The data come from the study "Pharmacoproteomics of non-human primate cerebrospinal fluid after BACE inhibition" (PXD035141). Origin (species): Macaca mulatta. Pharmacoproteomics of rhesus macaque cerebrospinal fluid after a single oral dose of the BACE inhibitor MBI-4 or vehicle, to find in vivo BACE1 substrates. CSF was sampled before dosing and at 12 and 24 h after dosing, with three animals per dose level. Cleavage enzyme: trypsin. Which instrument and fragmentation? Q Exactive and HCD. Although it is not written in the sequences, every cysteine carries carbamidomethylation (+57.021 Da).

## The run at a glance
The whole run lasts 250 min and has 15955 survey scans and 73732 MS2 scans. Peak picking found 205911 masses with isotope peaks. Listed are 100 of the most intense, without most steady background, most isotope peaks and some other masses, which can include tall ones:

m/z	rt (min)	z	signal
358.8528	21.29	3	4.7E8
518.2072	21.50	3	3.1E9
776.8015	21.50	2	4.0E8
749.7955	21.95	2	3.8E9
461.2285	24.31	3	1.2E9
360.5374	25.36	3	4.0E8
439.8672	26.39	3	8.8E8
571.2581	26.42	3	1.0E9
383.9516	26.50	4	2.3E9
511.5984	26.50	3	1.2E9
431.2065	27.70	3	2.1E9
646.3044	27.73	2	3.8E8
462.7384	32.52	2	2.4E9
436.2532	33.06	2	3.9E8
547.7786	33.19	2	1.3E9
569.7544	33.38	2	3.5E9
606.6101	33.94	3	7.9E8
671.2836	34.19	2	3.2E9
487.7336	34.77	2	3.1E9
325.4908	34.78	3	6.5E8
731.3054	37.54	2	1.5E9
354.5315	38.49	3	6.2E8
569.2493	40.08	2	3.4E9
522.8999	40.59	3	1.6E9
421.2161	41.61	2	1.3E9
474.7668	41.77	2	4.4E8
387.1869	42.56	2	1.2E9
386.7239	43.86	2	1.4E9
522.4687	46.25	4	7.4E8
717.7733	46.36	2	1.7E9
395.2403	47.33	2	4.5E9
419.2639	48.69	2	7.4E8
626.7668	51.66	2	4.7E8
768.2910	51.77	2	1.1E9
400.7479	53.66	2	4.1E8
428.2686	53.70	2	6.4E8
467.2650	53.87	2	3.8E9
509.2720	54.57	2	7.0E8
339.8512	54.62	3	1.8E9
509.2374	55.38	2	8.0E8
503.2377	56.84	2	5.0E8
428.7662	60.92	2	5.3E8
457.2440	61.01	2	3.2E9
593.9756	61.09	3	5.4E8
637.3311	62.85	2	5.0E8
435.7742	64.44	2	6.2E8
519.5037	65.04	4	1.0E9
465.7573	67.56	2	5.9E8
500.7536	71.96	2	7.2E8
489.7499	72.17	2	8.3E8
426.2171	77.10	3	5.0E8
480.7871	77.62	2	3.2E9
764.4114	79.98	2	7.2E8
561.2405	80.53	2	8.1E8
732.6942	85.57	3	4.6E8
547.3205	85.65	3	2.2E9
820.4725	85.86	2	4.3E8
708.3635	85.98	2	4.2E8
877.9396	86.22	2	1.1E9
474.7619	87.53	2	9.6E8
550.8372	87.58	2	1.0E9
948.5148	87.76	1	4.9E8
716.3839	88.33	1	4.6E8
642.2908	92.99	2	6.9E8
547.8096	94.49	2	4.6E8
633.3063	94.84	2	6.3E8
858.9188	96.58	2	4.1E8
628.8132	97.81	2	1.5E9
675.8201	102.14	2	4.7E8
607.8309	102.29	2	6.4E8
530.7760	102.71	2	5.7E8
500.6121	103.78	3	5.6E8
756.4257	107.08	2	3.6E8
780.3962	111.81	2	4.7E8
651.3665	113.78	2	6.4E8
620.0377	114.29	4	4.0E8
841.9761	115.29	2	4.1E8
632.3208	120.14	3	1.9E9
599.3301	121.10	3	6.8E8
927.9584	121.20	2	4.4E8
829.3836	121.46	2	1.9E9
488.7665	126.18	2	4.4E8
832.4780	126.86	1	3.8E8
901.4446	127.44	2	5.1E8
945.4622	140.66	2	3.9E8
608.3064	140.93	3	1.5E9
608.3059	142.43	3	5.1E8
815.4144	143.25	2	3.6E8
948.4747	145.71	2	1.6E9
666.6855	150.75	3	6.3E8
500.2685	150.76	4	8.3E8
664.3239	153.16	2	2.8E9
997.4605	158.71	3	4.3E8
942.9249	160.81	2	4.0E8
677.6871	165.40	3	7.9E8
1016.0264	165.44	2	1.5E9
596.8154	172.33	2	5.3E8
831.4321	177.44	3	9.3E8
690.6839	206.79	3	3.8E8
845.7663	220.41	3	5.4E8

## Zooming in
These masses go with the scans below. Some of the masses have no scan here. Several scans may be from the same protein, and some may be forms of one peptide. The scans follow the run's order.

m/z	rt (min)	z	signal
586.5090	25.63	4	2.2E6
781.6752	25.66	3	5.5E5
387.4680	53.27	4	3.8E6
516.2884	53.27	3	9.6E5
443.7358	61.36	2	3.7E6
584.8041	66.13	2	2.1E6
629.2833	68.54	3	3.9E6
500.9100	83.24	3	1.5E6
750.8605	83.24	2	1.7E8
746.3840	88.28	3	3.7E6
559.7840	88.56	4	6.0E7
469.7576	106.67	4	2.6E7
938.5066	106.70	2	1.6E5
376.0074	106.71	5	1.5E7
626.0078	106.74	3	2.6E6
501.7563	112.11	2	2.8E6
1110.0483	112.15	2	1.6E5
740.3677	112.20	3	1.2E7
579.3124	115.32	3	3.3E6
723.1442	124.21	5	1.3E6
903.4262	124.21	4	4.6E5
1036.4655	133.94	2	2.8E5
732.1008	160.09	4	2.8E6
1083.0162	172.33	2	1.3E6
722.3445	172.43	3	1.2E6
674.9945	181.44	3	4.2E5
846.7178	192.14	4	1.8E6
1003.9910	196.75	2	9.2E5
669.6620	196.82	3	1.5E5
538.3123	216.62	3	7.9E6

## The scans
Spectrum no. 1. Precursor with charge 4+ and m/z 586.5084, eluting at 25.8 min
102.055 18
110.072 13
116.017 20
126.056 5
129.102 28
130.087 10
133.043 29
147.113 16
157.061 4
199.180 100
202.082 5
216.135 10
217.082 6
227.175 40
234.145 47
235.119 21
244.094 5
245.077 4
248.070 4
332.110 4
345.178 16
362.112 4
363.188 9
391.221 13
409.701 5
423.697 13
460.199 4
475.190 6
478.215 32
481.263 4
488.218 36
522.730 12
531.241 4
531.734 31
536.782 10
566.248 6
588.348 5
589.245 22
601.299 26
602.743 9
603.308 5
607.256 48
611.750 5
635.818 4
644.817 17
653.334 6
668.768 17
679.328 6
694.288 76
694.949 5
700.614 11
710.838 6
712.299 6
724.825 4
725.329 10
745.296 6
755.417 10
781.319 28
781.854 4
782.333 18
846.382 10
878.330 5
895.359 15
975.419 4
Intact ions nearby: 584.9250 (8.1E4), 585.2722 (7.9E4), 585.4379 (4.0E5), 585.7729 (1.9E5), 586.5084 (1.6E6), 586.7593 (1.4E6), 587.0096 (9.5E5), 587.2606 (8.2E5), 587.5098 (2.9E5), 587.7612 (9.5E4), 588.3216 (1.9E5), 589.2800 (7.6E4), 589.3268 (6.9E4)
Possible peptides:
#1 ILPHRPDNEESCNSSEDESK	99%
Identified fragments:
y1: 147.113
y2: 234.145
y3: 363.188
y4: 478.215
y5: 607.256
y6: 694.288
y7: 781.319
y8: 895.359
b2: 227.175
b9++: 536.782
b10++: 601.299
b11++: 644.817
b12++: 724.825
b13++: 781.854
y1-H2O: 129.102
y1-NH3: 130.087
y2-H2O: 216.135
y3-H2O: 345.178
y4-H2O: 460.199
y5-H2O: 589.245
y8-NH3: 878.330
b11-H2O++: 635.818
a2: 199.180
internal-NS: 202.082
internal-ES: 217.082
internal-PH: 235.119
internal-NE: 244.094
internal-ED: 245.077
internal-SC: 248.070
internal-SED: 332.110
internal-SCN: 362.112
internal-PHR: 391.221
E immonium: 102.055
H immonium: 110.072
C(cam) immonium: 133.043

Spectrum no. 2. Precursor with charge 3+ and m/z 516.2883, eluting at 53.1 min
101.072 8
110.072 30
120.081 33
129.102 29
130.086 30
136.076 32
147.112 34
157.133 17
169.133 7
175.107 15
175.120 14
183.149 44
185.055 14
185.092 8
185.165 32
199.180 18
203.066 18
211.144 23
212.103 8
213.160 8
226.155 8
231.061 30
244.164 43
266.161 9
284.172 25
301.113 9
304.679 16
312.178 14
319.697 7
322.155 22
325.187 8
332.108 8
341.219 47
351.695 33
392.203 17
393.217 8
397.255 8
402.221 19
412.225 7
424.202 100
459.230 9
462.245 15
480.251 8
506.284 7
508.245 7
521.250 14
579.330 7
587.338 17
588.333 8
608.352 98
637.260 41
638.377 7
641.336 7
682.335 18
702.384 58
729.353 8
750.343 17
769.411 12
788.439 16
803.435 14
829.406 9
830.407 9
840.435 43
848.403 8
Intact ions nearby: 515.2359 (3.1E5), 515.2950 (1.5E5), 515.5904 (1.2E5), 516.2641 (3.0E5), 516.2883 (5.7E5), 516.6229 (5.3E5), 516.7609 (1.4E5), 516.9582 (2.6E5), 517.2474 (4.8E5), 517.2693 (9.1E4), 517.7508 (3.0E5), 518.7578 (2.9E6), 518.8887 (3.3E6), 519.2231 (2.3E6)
Possible peptides:
#1 LLNHYQAVPNLHK	95%
Identified fragments:
y1: 147.112
y2: 284.172
y3: 397.255
y5: 608.352
y5++: 304.679
b3: 341.219
b5: 641.336
b7: 840.435
y1-H2O: 129.102
y1-NH3: 130.086
y2-H2O: 266.161
a2: 199.180
internal-PNL: 325.187
internal-PNLH: 462.245
Q immonium: 101.072
H immonium: 110.072
Y immonium: 136.076

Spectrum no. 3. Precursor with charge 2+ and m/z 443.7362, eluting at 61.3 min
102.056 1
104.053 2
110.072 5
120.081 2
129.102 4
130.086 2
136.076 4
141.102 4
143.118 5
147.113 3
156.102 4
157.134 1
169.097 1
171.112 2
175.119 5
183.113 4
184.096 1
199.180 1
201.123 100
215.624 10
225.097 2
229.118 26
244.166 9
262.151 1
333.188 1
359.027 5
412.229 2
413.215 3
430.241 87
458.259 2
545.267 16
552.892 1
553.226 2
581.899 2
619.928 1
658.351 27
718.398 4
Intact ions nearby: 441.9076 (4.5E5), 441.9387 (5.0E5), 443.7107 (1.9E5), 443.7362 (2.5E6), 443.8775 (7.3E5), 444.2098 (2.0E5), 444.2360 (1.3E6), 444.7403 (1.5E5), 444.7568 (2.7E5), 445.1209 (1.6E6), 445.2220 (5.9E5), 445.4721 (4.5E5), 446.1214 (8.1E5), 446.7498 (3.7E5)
Possible peptides:
#1 DIIDPASR	99%
Identified fragments:
y1: 175.119
y2: 262.151
y3: 333.188
y4: 430.241
y4++: 215.624
y5: 545.267
y6: 658.351
b2: 229.118
y4-H2O: 412.229
y4-NH3: 413.215
a2: 201.123
internal-PA-CO: 141.102
internal-PA: 169.097

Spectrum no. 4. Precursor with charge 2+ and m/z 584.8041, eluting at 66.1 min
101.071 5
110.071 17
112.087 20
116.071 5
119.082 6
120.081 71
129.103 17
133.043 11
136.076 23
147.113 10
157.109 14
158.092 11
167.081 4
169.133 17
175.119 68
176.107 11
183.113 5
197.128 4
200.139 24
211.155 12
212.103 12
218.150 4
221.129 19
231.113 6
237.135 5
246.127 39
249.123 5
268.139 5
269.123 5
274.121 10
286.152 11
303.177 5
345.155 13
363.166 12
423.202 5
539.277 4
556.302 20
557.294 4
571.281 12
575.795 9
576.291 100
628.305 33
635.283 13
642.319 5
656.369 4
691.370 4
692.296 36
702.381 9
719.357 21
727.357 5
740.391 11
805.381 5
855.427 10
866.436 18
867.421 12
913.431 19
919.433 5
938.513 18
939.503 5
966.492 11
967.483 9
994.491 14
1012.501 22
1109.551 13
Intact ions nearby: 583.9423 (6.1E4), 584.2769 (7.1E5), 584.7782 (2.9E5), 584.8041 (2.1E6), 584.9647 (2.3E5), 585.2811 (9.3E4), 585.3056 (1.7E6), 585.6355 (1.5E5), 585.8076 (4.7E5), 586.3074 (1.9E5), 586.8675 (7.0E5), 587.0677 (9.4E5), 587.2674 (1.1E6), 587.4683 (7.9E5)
Possible peptides:
#1 RVWNYFQR	99%
Identified fragments:
y1: 175.119
y2: 303.177
y5: 727.357
y6: 913.431
y7: 1012.501
b4: 556.302
b5: 719.357
b6: 866.436
b7: 994.491
y1-H2O: 157.109
y1-NH3: 158.092
y2-NH3: 286.152
b4-NH3: 539.277
a5: 691.370
a7: 966.492
precursor-H2O++: 575.795
precursor-NH3++: 576.291
Q immonium: 101.071
R-NH3 immonium: 112.087
F immonium: 120.081
Y immonium: 136.076

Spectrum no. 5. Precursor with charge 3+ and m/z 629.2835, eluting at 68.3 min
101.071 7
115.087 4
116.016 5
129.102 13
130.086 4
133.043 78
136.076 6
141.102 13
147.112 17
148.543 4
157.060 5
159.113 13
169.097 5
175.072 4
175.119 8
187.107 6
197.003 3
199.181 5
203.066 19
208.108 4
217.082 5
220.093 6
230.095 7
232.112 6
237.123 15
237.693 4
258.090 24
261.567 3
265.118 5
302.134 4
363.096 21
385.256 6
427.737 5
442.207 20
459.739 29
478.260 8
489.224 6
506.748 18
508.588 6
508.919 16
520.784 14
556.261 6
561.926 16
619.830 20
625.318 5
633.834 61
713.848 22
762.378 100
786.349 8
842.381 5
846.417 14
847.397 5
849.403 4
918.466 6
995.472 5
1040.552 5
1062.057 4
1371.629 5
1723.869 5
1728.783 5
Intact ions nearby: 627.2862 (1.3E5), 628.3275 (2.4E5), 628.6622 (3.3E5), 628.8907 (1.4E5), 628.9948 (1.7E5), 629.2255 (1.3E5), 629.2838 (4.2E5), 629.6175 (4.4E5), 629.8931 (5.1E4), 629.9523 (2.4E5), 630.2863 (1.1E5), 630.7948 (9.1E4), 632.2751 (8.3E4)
Possible peptides:
#1 SDCPCPEPELCRPIR	99%
Identified fragments:
y1: 175.119
y3: 385.256
y8: 1040.552
y8++: 520.784
y10++: 633.834
y11++: 713.848
y12++: 762.378
y12+++: 508.588
y13++: 842.381
y13+++: 561.926
b2: 203.066
b3: 363.096
y10-NH3++: 625.318
a2: 175.072
C(cam) immonium: 133.043

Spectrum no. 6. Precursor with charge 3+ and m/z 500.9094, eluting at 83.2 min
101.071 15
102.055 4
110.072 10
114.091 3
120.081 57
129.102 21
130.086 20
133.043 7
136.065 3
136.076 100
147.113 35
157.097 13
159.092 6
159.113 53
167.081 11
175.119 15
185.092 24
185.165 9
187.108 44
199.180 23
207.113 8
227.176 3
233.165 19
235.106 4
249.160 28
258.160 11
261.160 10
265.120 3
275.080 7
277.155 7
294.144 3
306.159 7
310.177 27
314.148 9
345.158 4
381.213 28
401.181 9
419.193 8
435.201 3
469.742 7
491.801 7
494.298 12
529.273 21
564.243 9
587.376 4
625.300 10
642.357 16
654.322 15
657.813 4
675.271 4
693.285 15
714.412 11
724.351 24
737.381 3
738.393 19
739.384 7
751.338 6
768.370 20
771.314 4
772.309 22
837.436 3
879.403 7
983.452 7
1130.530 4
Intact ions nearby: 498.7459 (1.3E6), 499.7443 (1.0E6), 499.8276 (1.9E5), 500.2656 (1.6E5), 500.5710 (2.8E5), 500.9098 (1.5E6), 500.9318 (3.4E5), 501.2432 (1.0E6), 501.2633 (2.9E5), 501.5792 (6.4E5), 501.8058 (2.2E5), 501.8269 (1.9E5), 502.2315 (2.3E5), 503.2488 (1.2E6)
Possible peptides:
#1 VSPSFSQNCLAYK	99%
Identified fragments:
y1: 147.113
y2: 310.177
y3: 381.213
y4: 494.298
y5: 654.322
y6: 768.370
y8: 983.452
y9: 1130.530
y11++: 657.813
b2: 187.108
y1-H2O: 129.102
y1-NH3: 130.086
y6-NH3: 751.338
y7-NH3: 879.403
a2: 159.113
internal-SP-CO: 157.097
internal-SP-H2O: 167.081
internal-SP: 185.092
internal-SF-CO: 207.113
internal-SF: 235.106
internal-NC: 275.080
internal-CLA: 345.158
internal-SPSF: 419.193
Q immonium: 101.071
F immonium: 120.081
C(cam) immonium: 133.043
Y immonium: 136.076

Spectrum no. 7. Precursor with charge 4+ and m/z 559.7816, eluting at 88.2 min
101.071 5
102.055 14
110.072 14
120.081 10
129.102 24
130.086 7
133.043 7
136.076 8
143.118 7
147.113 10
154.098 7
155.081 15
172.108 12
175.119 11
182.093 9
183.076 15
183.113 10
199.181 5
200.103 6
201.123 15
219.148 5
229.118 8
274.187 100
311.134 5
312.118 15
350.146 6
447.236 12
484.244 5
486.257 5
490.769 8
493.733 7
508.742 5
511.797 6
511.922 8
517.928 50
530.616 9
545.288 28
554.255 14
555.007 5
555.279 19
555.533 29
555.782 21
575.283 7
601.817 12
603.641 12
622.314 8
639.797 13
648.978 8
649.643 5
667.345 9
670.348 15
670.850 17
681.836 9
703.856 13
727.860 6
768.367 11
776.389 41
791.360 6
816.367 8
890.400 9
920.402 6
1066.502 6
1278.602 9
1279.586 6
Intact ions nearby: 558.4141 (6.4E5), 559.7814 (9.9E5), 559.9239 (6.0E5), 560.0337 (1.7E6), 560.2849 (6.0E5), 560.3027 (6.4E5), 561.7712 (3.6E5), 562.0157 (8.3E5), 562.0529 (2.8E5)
Possible peptides:
#1 QAEVSGIPDHLTSCVRPDVR	90%
Identified fragments:
y1: 175.119
y2: 274.187
y10++: 601.817
y11++: 670.348
y11+++: 447.236
y12++: 727.860
y13++: 776.389
y13+++: 517.928
y16+++: 603.641
b2: 200.103
b2-H2O: 182.093
b2-NH3: 183.076
b3-H2O: 311.134
b3-NH3: 312.118
b6-H2O: 554.255
b7-H2O: 667.345
b10-H2O++: 508.742
a1: 101.071
a2: 172.108
precursor-H2O++++: 555.279
internal-EV-CO: 201.123
internal-EV: 229.118
internal-PDH: 350.146
E immonium: 102.055
H immonium: 110.072
C(cam) immonium: 133.043
precursor-H2O++++ isotope: 555.533
precursor-H2O++++ 2nd isotope: 555.782
y11++ isotope: 670.850

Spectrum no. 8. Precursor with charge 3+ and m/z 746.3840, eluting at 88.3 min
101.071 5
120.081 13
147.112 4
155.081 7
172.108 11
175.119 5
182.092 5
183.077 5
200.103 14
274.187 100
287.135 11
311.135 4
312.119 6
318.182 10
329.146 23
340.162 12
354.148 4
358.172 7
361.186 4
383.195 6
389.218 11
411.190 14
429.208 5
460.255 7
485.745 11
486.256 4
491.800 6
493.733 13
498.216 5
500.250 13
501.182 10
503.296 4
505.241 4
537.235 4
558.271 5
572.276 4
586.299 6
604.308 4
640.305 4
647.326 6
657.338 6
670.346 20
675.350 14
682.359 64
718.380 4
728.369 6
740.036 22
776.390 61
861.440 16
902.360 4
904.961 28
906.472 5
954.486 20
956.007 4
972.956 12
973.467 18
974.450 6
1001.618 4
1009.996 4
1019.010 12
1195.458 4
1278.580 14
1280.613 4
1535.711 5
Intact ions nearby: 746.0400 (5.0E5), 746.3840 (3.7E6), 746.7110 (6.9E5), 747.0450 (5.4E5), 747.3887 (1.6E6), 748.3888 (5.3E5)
Possible peptides:
#1 QAEVSGIPDHLTSCVRPDVR at M+1	90%
Identified fragments:
y1: 175.119
y2: 274.187
y3: 389.218
y11++: 670.346
y13++: 776.390
y15++: 861.440
y16++: 904.961
y17++: 954.486
y18++: 1019.010
b2: 200.103
b3: 329.146
b6: 572.276
y8-H2O++: 485.745
y18-H2O++: 1009.996
b2-H2O: 182.092
b2-NH3: 183.077
b3-H2O: 311.135
b3-NH3: 312.119
b4-NH3: 411.190
b5-NH3: 498.216
b18-H2O++: 972.956
b18-NH3++: 973.467
a1: 101.071
a2: 172.108
precursor-H2O+++: 740.036
internal-GIPD: 383.195

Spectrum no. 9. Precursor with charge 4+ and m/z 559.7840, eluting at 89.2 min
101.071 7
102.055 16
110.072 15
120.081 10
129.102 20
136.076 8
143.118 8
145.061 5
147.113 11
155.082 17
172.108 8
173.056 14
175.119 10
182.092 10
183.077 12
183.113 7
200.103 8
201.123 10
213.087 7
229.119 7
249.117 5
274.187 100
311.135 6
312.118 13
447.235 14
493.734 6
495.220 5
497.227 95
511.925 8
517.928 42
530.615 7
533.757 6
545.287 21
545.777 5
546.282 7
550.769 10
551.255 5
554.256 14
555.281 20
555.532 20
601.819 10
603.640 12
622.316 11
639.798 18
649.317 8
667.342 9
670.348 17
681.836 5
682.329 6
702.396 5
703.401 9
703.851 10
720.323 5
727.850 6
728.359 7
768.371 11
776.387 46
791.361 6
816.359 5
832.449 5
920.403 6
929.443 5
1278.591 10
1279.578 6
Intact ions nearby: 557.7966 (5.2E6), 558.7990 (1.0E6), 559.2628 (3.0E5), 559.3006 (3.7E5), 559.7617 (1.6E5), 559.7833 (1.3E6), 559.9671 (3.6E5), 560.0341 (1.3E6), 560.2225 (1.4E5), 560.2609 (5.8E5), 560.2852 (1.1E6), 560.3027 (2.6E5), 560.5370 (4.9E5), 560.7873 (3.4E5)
The same precursor as scan 7. Shared peaks include scan 7's y1, y2, y10++, y11++, y11+++, y13++, y13+++ and y16+++.
Possible peptides:
#1 QAEVSGIPDHLTSCVRPDVR	90%
Identified fragments:
y1: 175.119
y2: 274.187
y10++: 601.819
y11++: 670.348
y11+++: 447.235
y13++: 776.387
y13+++: 517.928
y16+++: 603.640
b2: 200.103
b2-H2O: 182.092
b2-NH3: 183.077
b3-H2O: 311.135
b3-NH3: 312.118
b6-H2O: 554.256
b7-H2O: 667.342
a1: 101.071
a2: 172.108
precursor-H2O++++: 555.281
precursor-NH3++++: 555.532
internal-SG: 145.061
internal-EV-CO: 201.123
internal-PD: 213.087
internal-EV: 229.119
E immonium: 102.055
H immonium: 110.072

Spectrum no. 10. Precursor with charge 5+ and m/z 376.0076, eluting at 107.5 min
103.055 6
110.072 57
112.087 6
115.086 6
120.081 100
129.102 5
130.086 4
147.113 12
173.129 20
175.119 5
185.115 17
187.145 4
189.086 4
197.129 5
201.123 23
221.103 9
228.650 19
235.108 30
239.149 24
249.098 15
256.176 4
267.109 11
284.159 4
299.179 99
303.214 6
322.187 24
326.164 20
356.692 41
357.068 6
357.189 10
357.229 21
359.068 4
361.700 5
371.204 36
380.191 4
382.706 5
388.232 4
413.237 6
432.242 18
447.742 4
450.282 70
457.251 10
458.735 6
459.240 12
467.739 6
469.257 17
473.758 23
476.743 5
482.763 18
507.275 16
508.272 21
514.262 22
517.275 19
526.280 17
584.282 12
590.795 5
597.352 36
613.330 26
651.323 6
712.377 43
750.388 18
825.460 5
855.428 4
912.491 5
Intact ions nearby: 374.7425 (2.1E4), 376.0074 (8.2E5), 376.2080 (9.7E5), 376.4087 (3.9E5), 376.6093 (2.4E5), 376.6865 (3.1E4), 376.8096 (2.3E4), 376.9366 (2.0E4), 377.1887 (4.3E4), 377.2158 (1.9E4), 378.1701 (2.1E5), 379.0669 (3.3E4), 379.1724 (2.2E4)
Possible peptides:
#1 VRDIEHLTSLDFFRK	99%
Identified fragments:
y1: 147.113
y2: 303.214
y3: 450.282
y4: 597.352
y4++: 299.179
y5: 712.377
y5++: 356.692
y6: 825.460
y6++: 413.237
y7: 912.491
y8++: 507.275
b2: 256.176
b3: 371.204
b5: 613.330
b6: 750.388
b7++: 432.242
b8++: 482.763
b9++: 526.280
y1-H2O: 129.102
y1-NH3: 130.086
y7-H2O++: 447.742
b2-NH3: 239.149
b2-NH3++: 120.081
b8-H2O++: 473.758
b9-H2O++: 517.275
internal-SL-CO: 173.129
internal-TS: 189.086
internal-SL: 201.123
internal-EH-H2O: 249.098
internal-EH: 267.109
internal-IEH: 380.191
internal-RDIE: 514.262
H immonium: 110.072
R-NH3 immonium: 112.087

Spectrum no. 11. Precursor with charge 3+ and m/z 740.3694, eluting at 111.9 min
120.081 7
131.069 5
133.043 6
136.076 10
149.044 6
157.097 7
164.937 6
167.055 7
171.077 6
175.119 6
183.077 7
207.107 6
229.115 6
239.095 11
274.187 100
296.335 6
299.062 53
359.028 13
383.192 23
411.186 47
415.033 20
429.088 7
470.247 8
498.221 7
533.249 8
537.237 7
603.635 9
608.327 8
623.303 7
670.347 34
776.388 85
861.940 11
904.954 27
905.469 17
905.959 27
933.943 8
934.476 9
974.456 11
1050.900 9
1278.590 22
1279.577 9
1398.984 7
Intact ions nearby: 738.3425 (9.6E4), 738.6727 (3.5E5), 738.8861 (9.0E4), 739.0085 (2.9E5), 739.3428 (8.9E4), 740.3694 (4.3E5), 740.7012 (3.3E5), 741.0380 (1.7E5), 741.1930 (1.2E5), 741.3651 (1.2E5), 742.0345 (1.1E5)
Compared with scan 7, this peptide measures about 17.01 Da lighter. The peaks in common include that scan's y1, y2, y11++ and y13++.
Possible peptides:
#1 [Gln->pyro-Glu]-QAEVSGIPDHLTSCVRPDVR	90%
Identified fragments:
y1: 175.119
y2: 274.187
y11++: 670.347
y13++: 776.388
y16++: 904.954
b2: 183.077
b4: 411.186
b5: 498.221
b6-H2O: 537.237
a4: 383.192
C(cam) immonium: 133.043

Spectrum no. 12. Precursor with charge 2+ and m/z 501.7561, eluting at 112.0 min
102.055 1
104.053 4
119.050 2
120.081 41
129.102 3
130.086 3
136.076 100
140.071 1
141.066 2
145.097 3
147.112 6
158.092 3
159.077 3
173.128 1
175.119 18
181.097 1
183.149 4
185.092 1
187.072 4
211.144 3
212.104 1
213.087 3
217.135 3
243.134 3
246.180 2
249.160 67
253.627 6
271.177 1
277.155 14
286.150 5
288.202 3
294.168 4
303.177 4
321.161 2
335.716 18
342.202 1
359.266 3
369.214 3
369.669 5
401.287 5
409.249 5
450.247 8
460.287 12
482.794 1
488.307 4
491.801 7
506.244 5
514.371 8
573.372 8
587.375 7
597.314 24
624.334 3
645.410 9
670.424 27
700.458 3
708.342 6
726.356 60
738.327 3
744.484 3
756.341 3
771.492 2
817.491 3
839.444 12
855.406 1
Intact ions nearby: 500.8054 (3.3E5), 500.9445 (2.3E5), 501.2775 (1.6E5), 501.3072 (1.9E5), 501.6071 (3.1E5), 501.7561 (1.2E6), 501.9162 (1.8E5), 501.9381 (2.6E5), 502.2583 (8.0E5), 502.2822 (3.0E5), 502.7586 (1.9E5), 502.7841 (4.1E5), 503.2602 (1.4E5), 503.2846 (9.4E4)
Possible peptides:
#1 YLEFFQR	99%
Identified fragments:
y1: 175.119
y2: 303.177
y3: 450.247
y4: 597.314
y5: 726.356
y6: 839.444
b2: 277.155
y1-NH3: 158.092
y2-NH3: 286.150
y5-H2O: 708.342
a2: 249.160
internal-LE: 243.134
E immonium: 102.055
F immonium: 120.081
Y immonium: 136.076
Looks chimeric with: RHPDYSVMLLLR, charge 3, m/z 500.61; its peaks: y2 288.202, b2 294.168, y3 401.287, b4 506.244, y4 514.371, y5 645.410, y6 744.484, b6 756.341, b7 855.406

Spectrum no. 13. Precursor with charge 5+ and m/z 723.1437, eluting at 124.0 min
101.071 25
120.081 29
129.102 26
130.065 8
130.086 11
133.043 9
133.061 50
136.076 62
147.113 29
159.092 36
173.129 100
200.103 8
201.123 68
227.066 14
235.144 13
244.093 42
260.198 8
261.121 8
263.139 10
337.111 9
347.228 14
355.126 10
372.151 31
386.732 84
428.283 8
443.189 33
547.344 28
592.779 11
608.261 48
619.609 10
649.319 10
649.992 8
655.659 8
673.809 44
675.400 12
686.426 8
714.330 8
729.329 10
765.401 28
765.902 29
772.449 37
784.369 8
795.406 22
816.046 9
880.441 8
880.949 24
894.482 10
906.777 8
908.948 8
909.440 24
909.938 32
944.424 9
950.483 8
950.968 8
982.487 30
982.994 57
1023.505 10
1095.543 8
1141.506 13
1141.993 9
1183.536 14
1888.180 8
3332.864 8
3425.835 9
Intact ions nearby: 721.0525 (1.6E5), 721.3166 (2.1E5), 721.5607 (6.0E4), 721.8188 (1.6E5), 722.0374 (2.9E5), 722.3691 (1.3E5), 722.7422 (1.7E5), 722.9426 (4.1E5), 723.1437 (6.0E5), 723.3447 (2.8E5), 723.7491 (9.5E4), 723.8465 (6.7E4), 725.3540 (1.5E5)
Possible peptides:
#1 DQQAPYYNYKDPAGHFHQVWYDNPQSISLK at M+2	85%
Identified fragments:
y1: 147.113
y2: 260.198
y3: 347.228
y5: 547.344
y6: 675.400
y7: 772.449
y7++: 386.732
b2: 244.093
b3: 372.151
b4: 443.189
b20+++: 816.046
y1-H2O: 129.102
y1-NH3: 130.086
b2-NH3: 227.066
b3-NH3: 355.126
Q immonium: 101.071
F immonium: 120.081
Y immonium: 136.076
W immonium: 159.092

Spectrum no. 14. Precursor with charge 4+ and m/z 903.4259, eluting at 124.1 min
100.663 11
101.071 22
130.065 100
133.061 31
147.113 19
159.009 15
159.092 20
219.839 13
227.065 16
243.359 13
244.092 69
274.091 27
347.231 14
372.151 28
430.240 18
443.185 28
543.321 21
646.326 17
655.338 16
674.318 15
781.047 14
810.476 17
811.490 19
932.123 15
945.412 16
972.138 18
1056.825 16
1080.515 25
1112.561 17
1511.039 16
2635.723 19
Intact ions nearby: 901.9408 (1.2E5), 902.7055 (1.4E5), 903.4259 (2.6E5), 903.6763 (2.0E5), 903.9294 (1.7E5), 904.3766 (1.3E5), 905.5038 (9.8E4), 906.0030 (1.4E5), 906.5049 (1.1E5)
Possible peptides:
#1 DQQAPYYNYKDPAGHFHQVWYDNPQSISLK at M+1	55%
Identified fragments:
y1: 147.113
y3: 347.231
y19++: 1112.561
b2: 244.092
b3: 372.151
b4: 443.185
b2-NH3: 227.065
Q immonium: 101.071
W immonium: 159.092

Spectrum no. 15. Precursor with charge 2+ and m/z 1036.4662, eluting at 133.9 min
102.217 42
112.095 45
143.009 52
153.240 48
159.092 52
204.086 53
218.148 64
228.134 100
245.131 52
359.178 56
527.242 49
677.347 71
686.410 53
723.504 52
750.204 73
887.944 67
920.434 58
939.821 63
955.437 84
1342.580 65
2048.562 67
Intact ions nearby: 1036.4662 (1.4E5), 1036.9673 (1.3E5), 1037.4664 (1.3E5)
Possible peptides:
#1 GIGMWNANCLDYSGDTVAK	90%
Identified fragments:
y2: 218.148
y7: 677.347
y9: 955.437
y12: 1342.580
b3: 228.134
b4: 359.178
b5-H2O: 527.242
W immonium: 159.092

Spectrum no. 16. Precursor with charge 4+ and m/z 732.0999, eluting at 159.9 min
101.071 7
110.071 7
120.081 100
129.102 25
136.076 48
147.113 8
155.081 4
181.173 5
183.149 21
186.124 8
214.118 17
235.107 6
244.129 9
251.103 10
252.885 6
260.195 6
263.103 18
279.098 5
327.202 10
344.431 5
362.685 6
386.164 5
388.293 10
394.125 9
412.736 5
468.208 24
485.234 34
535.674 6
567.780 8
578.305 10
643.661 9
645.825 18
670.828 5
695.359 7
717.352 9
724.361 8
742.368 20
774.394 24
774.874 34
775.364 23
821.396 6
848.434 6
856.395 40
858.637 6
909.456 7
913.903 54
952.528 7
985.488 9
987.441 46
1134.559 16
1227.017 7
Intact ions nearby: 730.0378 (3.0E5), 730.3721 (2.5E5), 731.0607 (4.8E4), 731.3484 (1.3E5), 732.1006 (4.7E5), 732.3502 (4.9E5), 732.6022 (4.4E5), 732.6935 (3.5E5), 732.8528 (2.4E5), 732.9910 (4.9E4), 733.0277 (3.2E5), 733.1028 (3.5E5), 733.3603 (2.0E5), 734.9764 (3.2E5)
Possible peptides:
#1 N[Deamidated]GVNVISGPIFDYDYDGLHDTEDKIK	85%
#2 NGVN[Deamidated]VISGPIFDYDYDGLHDTEDKIK	10%
These differ only in where the modification sits.
Identified fragments for the leading candidate:
y1: 147.113
y2: 260.195
y3: 388.293
y7: 848.434
y8: 985.488
y10++: 578.305
y12++: 717.352
y13++: 774.874
y14++: 856.395
y15++: 913.903
y16++: 987.441
b4: 386.164
b5: 485.234
b8: 742.368
b10: 952.528
y1-H2O: 129.102
b5-NH3: 468.208
b8-H2O: 724.361
a3: 244.129
internal-GP: 155.081
internal-VN-CO: 186.124
internal-VN: 214.118
internal-FD-CO: 235.107
internal-DY-CO: 251.103
internal-FD: 263.103
internal-DY: 279.098
internal-NVI: 327.202
internal-DYD: 394.125
H immonium: 110.071
F immonium: 120.081
Y immonium: 136.076

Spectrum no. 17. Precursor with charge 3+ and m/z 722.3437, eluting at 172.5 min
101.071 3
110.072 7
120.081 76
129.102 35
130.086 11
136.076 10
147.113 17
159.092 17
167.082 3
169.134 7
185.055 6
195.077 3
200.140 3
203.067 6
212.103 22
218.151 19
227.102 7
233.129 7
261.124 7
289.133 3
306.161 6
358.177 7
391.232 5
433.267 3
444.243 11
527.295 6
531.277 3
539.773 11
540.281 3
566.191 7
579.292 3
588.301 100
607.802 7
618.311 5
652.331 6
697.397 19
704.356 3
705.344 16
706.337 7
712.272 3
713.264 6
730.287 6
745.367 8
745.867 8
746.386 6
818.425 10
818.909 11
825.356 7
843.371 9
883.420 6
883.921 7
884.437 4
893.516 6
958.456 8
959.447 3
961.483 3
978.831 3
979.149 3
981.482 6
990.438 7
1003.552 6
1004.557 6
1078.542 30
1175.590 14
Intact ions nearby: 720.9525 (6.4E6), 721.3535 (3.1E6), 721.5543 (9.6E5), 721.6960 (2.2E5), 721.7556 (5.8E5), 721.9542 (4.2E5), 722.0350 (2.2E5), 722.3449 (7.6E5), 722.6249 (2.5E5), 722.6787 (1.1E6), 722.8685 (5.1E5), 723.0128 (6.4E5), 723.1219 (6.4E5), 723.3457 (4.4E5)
Possible peptides:
#1 QM[Oxidation]SYGFLFPPYLSSSPEAK	99%
Identified fragments:
y1: 147.113
y2: 218.151
y4: 444.243
y5: 531.277
y6: 618.311
y7: 705.344
y8: 818.425
y9: 981.482
y10: 1078.542
y10++: 539.773
y11: 1175.590
y11++: 588.301
b6: 730.287
b7: 843.371
b8: 990.438
y1-H2O: 129.102
y1-NH3: 130.086
y2-H2O: 200.140
y11-H2O++: 579.292
b2-CH4SO: 212.103
b5-NH3: 566.191
b6-H2O: 712.272
b6-NH3: 713.264
b7-H2O: 825.356
a1: 101.071
internal-PE: 227.102
internal-PY-CO: 233.129
internal-PY: 261.124
internal-PPY: 358.177
F immonium: 120.081
Y immonium: 136.076
Looks chimeric with: LREQLGPVTQEFWDNLEKETEGLR, charge 4, m/z 722.62; its peaks: b4 527.295, b6 697.397, y6 704.356, b8 893.516

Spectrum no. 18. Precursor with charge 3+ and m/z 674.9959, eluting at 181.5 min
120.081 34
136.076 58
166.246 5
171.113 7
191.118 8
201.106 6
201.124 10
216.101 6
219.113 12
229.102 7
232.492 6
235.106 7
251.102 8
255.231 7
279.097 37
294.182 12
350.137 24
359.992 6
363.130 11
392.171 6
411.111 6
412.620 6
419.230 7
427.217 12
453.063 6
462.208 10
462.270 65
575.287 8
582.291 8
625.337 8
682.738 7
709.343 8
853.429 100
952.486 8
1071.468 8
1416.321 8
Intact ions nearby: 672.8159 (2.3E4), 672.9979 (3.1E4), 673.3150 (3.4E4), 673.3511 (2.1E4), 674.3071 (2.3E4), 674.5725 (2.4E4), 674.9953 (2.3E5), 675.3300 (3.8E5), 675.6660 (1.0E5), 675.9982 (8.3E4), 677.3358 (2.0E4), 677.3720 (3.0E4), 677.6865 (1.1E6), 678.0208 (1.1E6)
Possible peptides:
#1 YDAFLVTNM[Oxidation]VPMYPAFK	99%
Identified fragments:
y2: 294.182
y4: 462.270
y5: 625.337
y7: 853.429
y7++: 427.217
y8: 952.486
b2: 279.097
b3: 350.137
b6: 709.343
b9: 1071.468
a2: 251.102
internal-AF-CO: 191.118
internal-PM-CO: 201.106
internal-VT: 201.124
internal-AF: 219.113
internal-PM: 229.102
internal-TNM[Oxidation]: 363.130
F immonium: 120.081
Y immonium: 136.076

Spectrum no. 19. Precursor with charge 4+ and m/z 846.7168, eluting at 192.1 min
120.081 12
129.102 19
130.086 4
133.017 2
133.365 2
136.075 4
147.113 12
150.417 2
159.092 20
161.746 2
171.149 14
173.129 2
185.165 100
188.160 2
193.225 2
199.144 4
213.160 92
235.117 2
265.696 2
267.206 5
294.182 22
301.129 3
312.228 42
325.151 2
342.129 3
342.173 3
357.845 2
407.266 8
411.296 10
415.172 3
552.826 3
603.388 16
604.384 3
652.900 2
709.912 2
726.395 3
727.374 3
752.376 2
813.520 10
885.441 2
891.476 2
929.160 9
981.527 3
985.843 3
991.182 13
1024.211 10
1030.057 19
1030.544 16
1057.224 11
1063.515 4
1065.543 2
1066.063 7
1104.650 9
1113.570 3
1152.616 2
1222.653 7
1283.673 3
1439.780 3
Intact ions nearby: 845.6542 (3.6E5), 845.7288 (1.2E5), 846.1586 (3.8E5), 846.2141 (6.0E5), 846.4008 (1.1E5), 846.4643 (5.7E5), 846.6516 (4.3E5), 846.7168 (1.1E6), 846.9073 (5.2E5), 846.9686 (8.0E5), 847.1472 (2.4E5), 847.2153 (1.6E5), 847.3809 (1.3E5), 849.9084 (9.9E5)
Possible peptides:
#1 VIVVWNNIGEKAPDELWNSLGPHPIPVIFK at M+2	95%
Identified fragments:
y1: 147.113
y2: 294.182
y3: 407.266
y5: 603.388
y7: 813.520
y10: 1104.650
y10++: 552.826
y12++: 652.900
y13++: 709.912
y17++: 981.527
y18++: 1030.057
y22++: 1222.653
y25+++: 929.160
y26+++: 991.182
y27+++: 1024.211
y28+++: 1057.224
b2: 213.160
b3: 312.228
b4: 411.296
y1-H2O: 129.102
y1-NH3: 130.086
b18-H2O++: 1030.544
a2: 185.165
internal-VV-CO: 171.149
internal-VV: 199.144
internal-PH: 235.117
internal-WN: 301.129
internal-PDE: 342.129
internal-WNN: 415.172
F immonium: 120.081
W immonium: 159.092

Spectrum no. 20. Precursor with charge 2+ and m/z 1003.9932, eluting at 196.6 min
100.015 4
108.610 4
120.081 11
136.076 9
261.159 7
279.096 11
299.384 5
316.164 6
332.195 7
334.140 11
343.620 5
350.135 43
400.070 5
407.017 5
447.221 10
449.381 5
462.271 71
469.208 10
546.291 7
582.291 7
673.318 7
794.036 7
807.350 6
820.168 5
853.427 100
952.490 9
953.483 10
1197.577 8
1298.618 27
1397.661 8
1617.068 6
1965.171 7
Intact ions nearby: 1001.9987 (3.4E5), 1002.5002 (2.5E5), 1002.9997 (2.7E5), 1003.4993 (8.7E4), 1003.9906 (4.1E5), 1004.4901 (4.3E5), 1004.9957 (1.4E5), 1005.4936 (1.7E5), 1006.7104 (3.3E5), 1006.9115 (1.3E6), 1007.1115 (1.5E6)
Against scan 18, this peptide measures about 15.99 Da lighter. Shared peaks include that scan's b2, b3, y4, y7 and y8.
Possible peptides:
#1 YDAFLVTNMVPMYPAFK	90%
Identified fragments:
y4: 462.271
y7: 853.427
y8: 952.490
y10: 1197.577
y11: 1298.618
b2: 279.096
b3: 350.135
internal-FL: 261.159
internal-PAF: 316.164
internal-AFL: 332.195
internal-DAF: 334.140
internal-DAFL: 447.221
F immonium: 120.081
Y immonium: 136.076

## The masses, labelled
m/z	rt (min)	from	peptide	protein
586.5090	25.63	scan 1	ILPHRPDNEESCNSSEDESK	ENPP2
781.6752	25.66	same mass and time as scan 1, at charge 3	ILPHRPDNEESCNSSEDESK	ENPP2
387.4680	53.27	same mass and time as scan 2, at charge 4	LLNHYQAVPNLHK	EXTL2
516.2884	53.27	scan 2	LLNHYQAVPNLHK	EXTL2
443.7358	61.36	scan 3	DIIDPASR	Di-N-acetylchitobiase (G8F195)
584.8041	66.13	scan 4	RVWNYFQR	ENPP2
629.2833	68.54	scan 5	SDCPCPEPELCRPIR	Di-N-acetylchitobiase (G8F195)
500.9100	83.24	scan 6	VSPSFSQNCLAYK	ENPP2
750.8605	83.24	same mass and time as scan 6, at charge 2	VSPSFSQNCLAYK	ENPP2
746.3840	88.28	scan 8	QAEVSGIPDHLTSCVRPDVR at M+1	ENPP2
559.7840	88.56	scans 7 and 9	QAEVSGIPDHLTSCVRPDVR	ENPP2
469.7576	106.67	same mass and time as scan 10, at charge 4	VRDIEHLTSLDFFRK	ENPP2
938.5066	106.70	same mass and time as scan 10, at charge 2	VRDIEHLTSLDFFRK	ENPP2
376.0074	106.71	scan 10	VRDIEHLTSLDFFRK	ENPP2
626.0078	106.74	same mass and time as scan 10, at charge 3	VRDIEHLTSLDFFRK	ENPP2
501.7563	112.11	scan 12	YLEFFQR	EXTL2
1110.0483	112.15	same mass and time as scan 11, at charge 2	[Gln->pyro-Glu]-QAEVSGIPDHLTSCVRPDVR	ENPP2
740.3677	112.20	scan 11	[Gln->pyro-Glu]-QAEVSGIPDHLTSCVRPDVR	ENPP2
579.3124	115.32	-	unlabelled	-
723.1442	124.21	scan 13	DQQAPYYNYKDPAGHFHQVWYDNPQSISLK at M+2	Di-N-acetylchitobiase (G8F195)
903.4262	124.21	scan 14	DQQAPYYNYKDPAGHFHQVWYDNPQSISLK at M+1 (uncertain)	Di-N-acetylchitobiase (G8F195), if the peptide is right
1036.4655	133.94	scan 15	GIGMWNANCLDYSGDTVAK	Di-N-acetylchitobiase (G8F195)
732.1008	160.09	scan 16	N[Deamidated]GVNVISGPIFDYDYDGLHDTEDKIK (site uncertain)	ENPP2
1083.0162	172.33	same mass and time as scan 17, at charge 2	QM[Oxidation]SYGFLFPPYLSSSPEAK	ENPP2
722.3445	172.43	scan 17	QM[Oxidation]SYGFLFPPYLSSSPEAK	ENPP2
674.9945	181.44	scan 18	YDAFLVTNM[Oxidation]VPMYPAFK	ENPP2
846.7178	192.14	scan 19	VIVVWNNIGEKAPDELWNSLGPHPIPVIFK at M+2	EXTL2
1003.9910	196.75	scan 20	YDAFLVTNMVPMYPAFK	ENPP2
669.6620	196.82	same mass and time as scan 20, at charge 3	YDAFLVTNMVPMYPAFK	ENPP2
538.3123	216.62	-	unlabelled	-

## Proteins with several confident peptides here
- Scans 1, 4, 6, 7, 8, 9, 10, 11, 16, 17, 18 and 20: 8 peptides of Autotaxin (ENPP2, F7CJD6). These scans cover residues 660-692, 696-739, 750-775, 816-835 and 848-862 of its 884 residues.
- Scans 2, 12 and 19: 3 peptides of Exostosin-like 2 (EXTL2, A0A5F8AMM9). These scans cover residues 101-143 and 241-247 of its 349 residues.
- Scans 3, 5, 13 and 15: 4 peptides of Di-N-acetylchitobiase (EGK_21572, G8F195). These scans cover residues 36-50, 109-116, 307-336 and 347-365 of its 382 residues. Scan 14 may belong here too.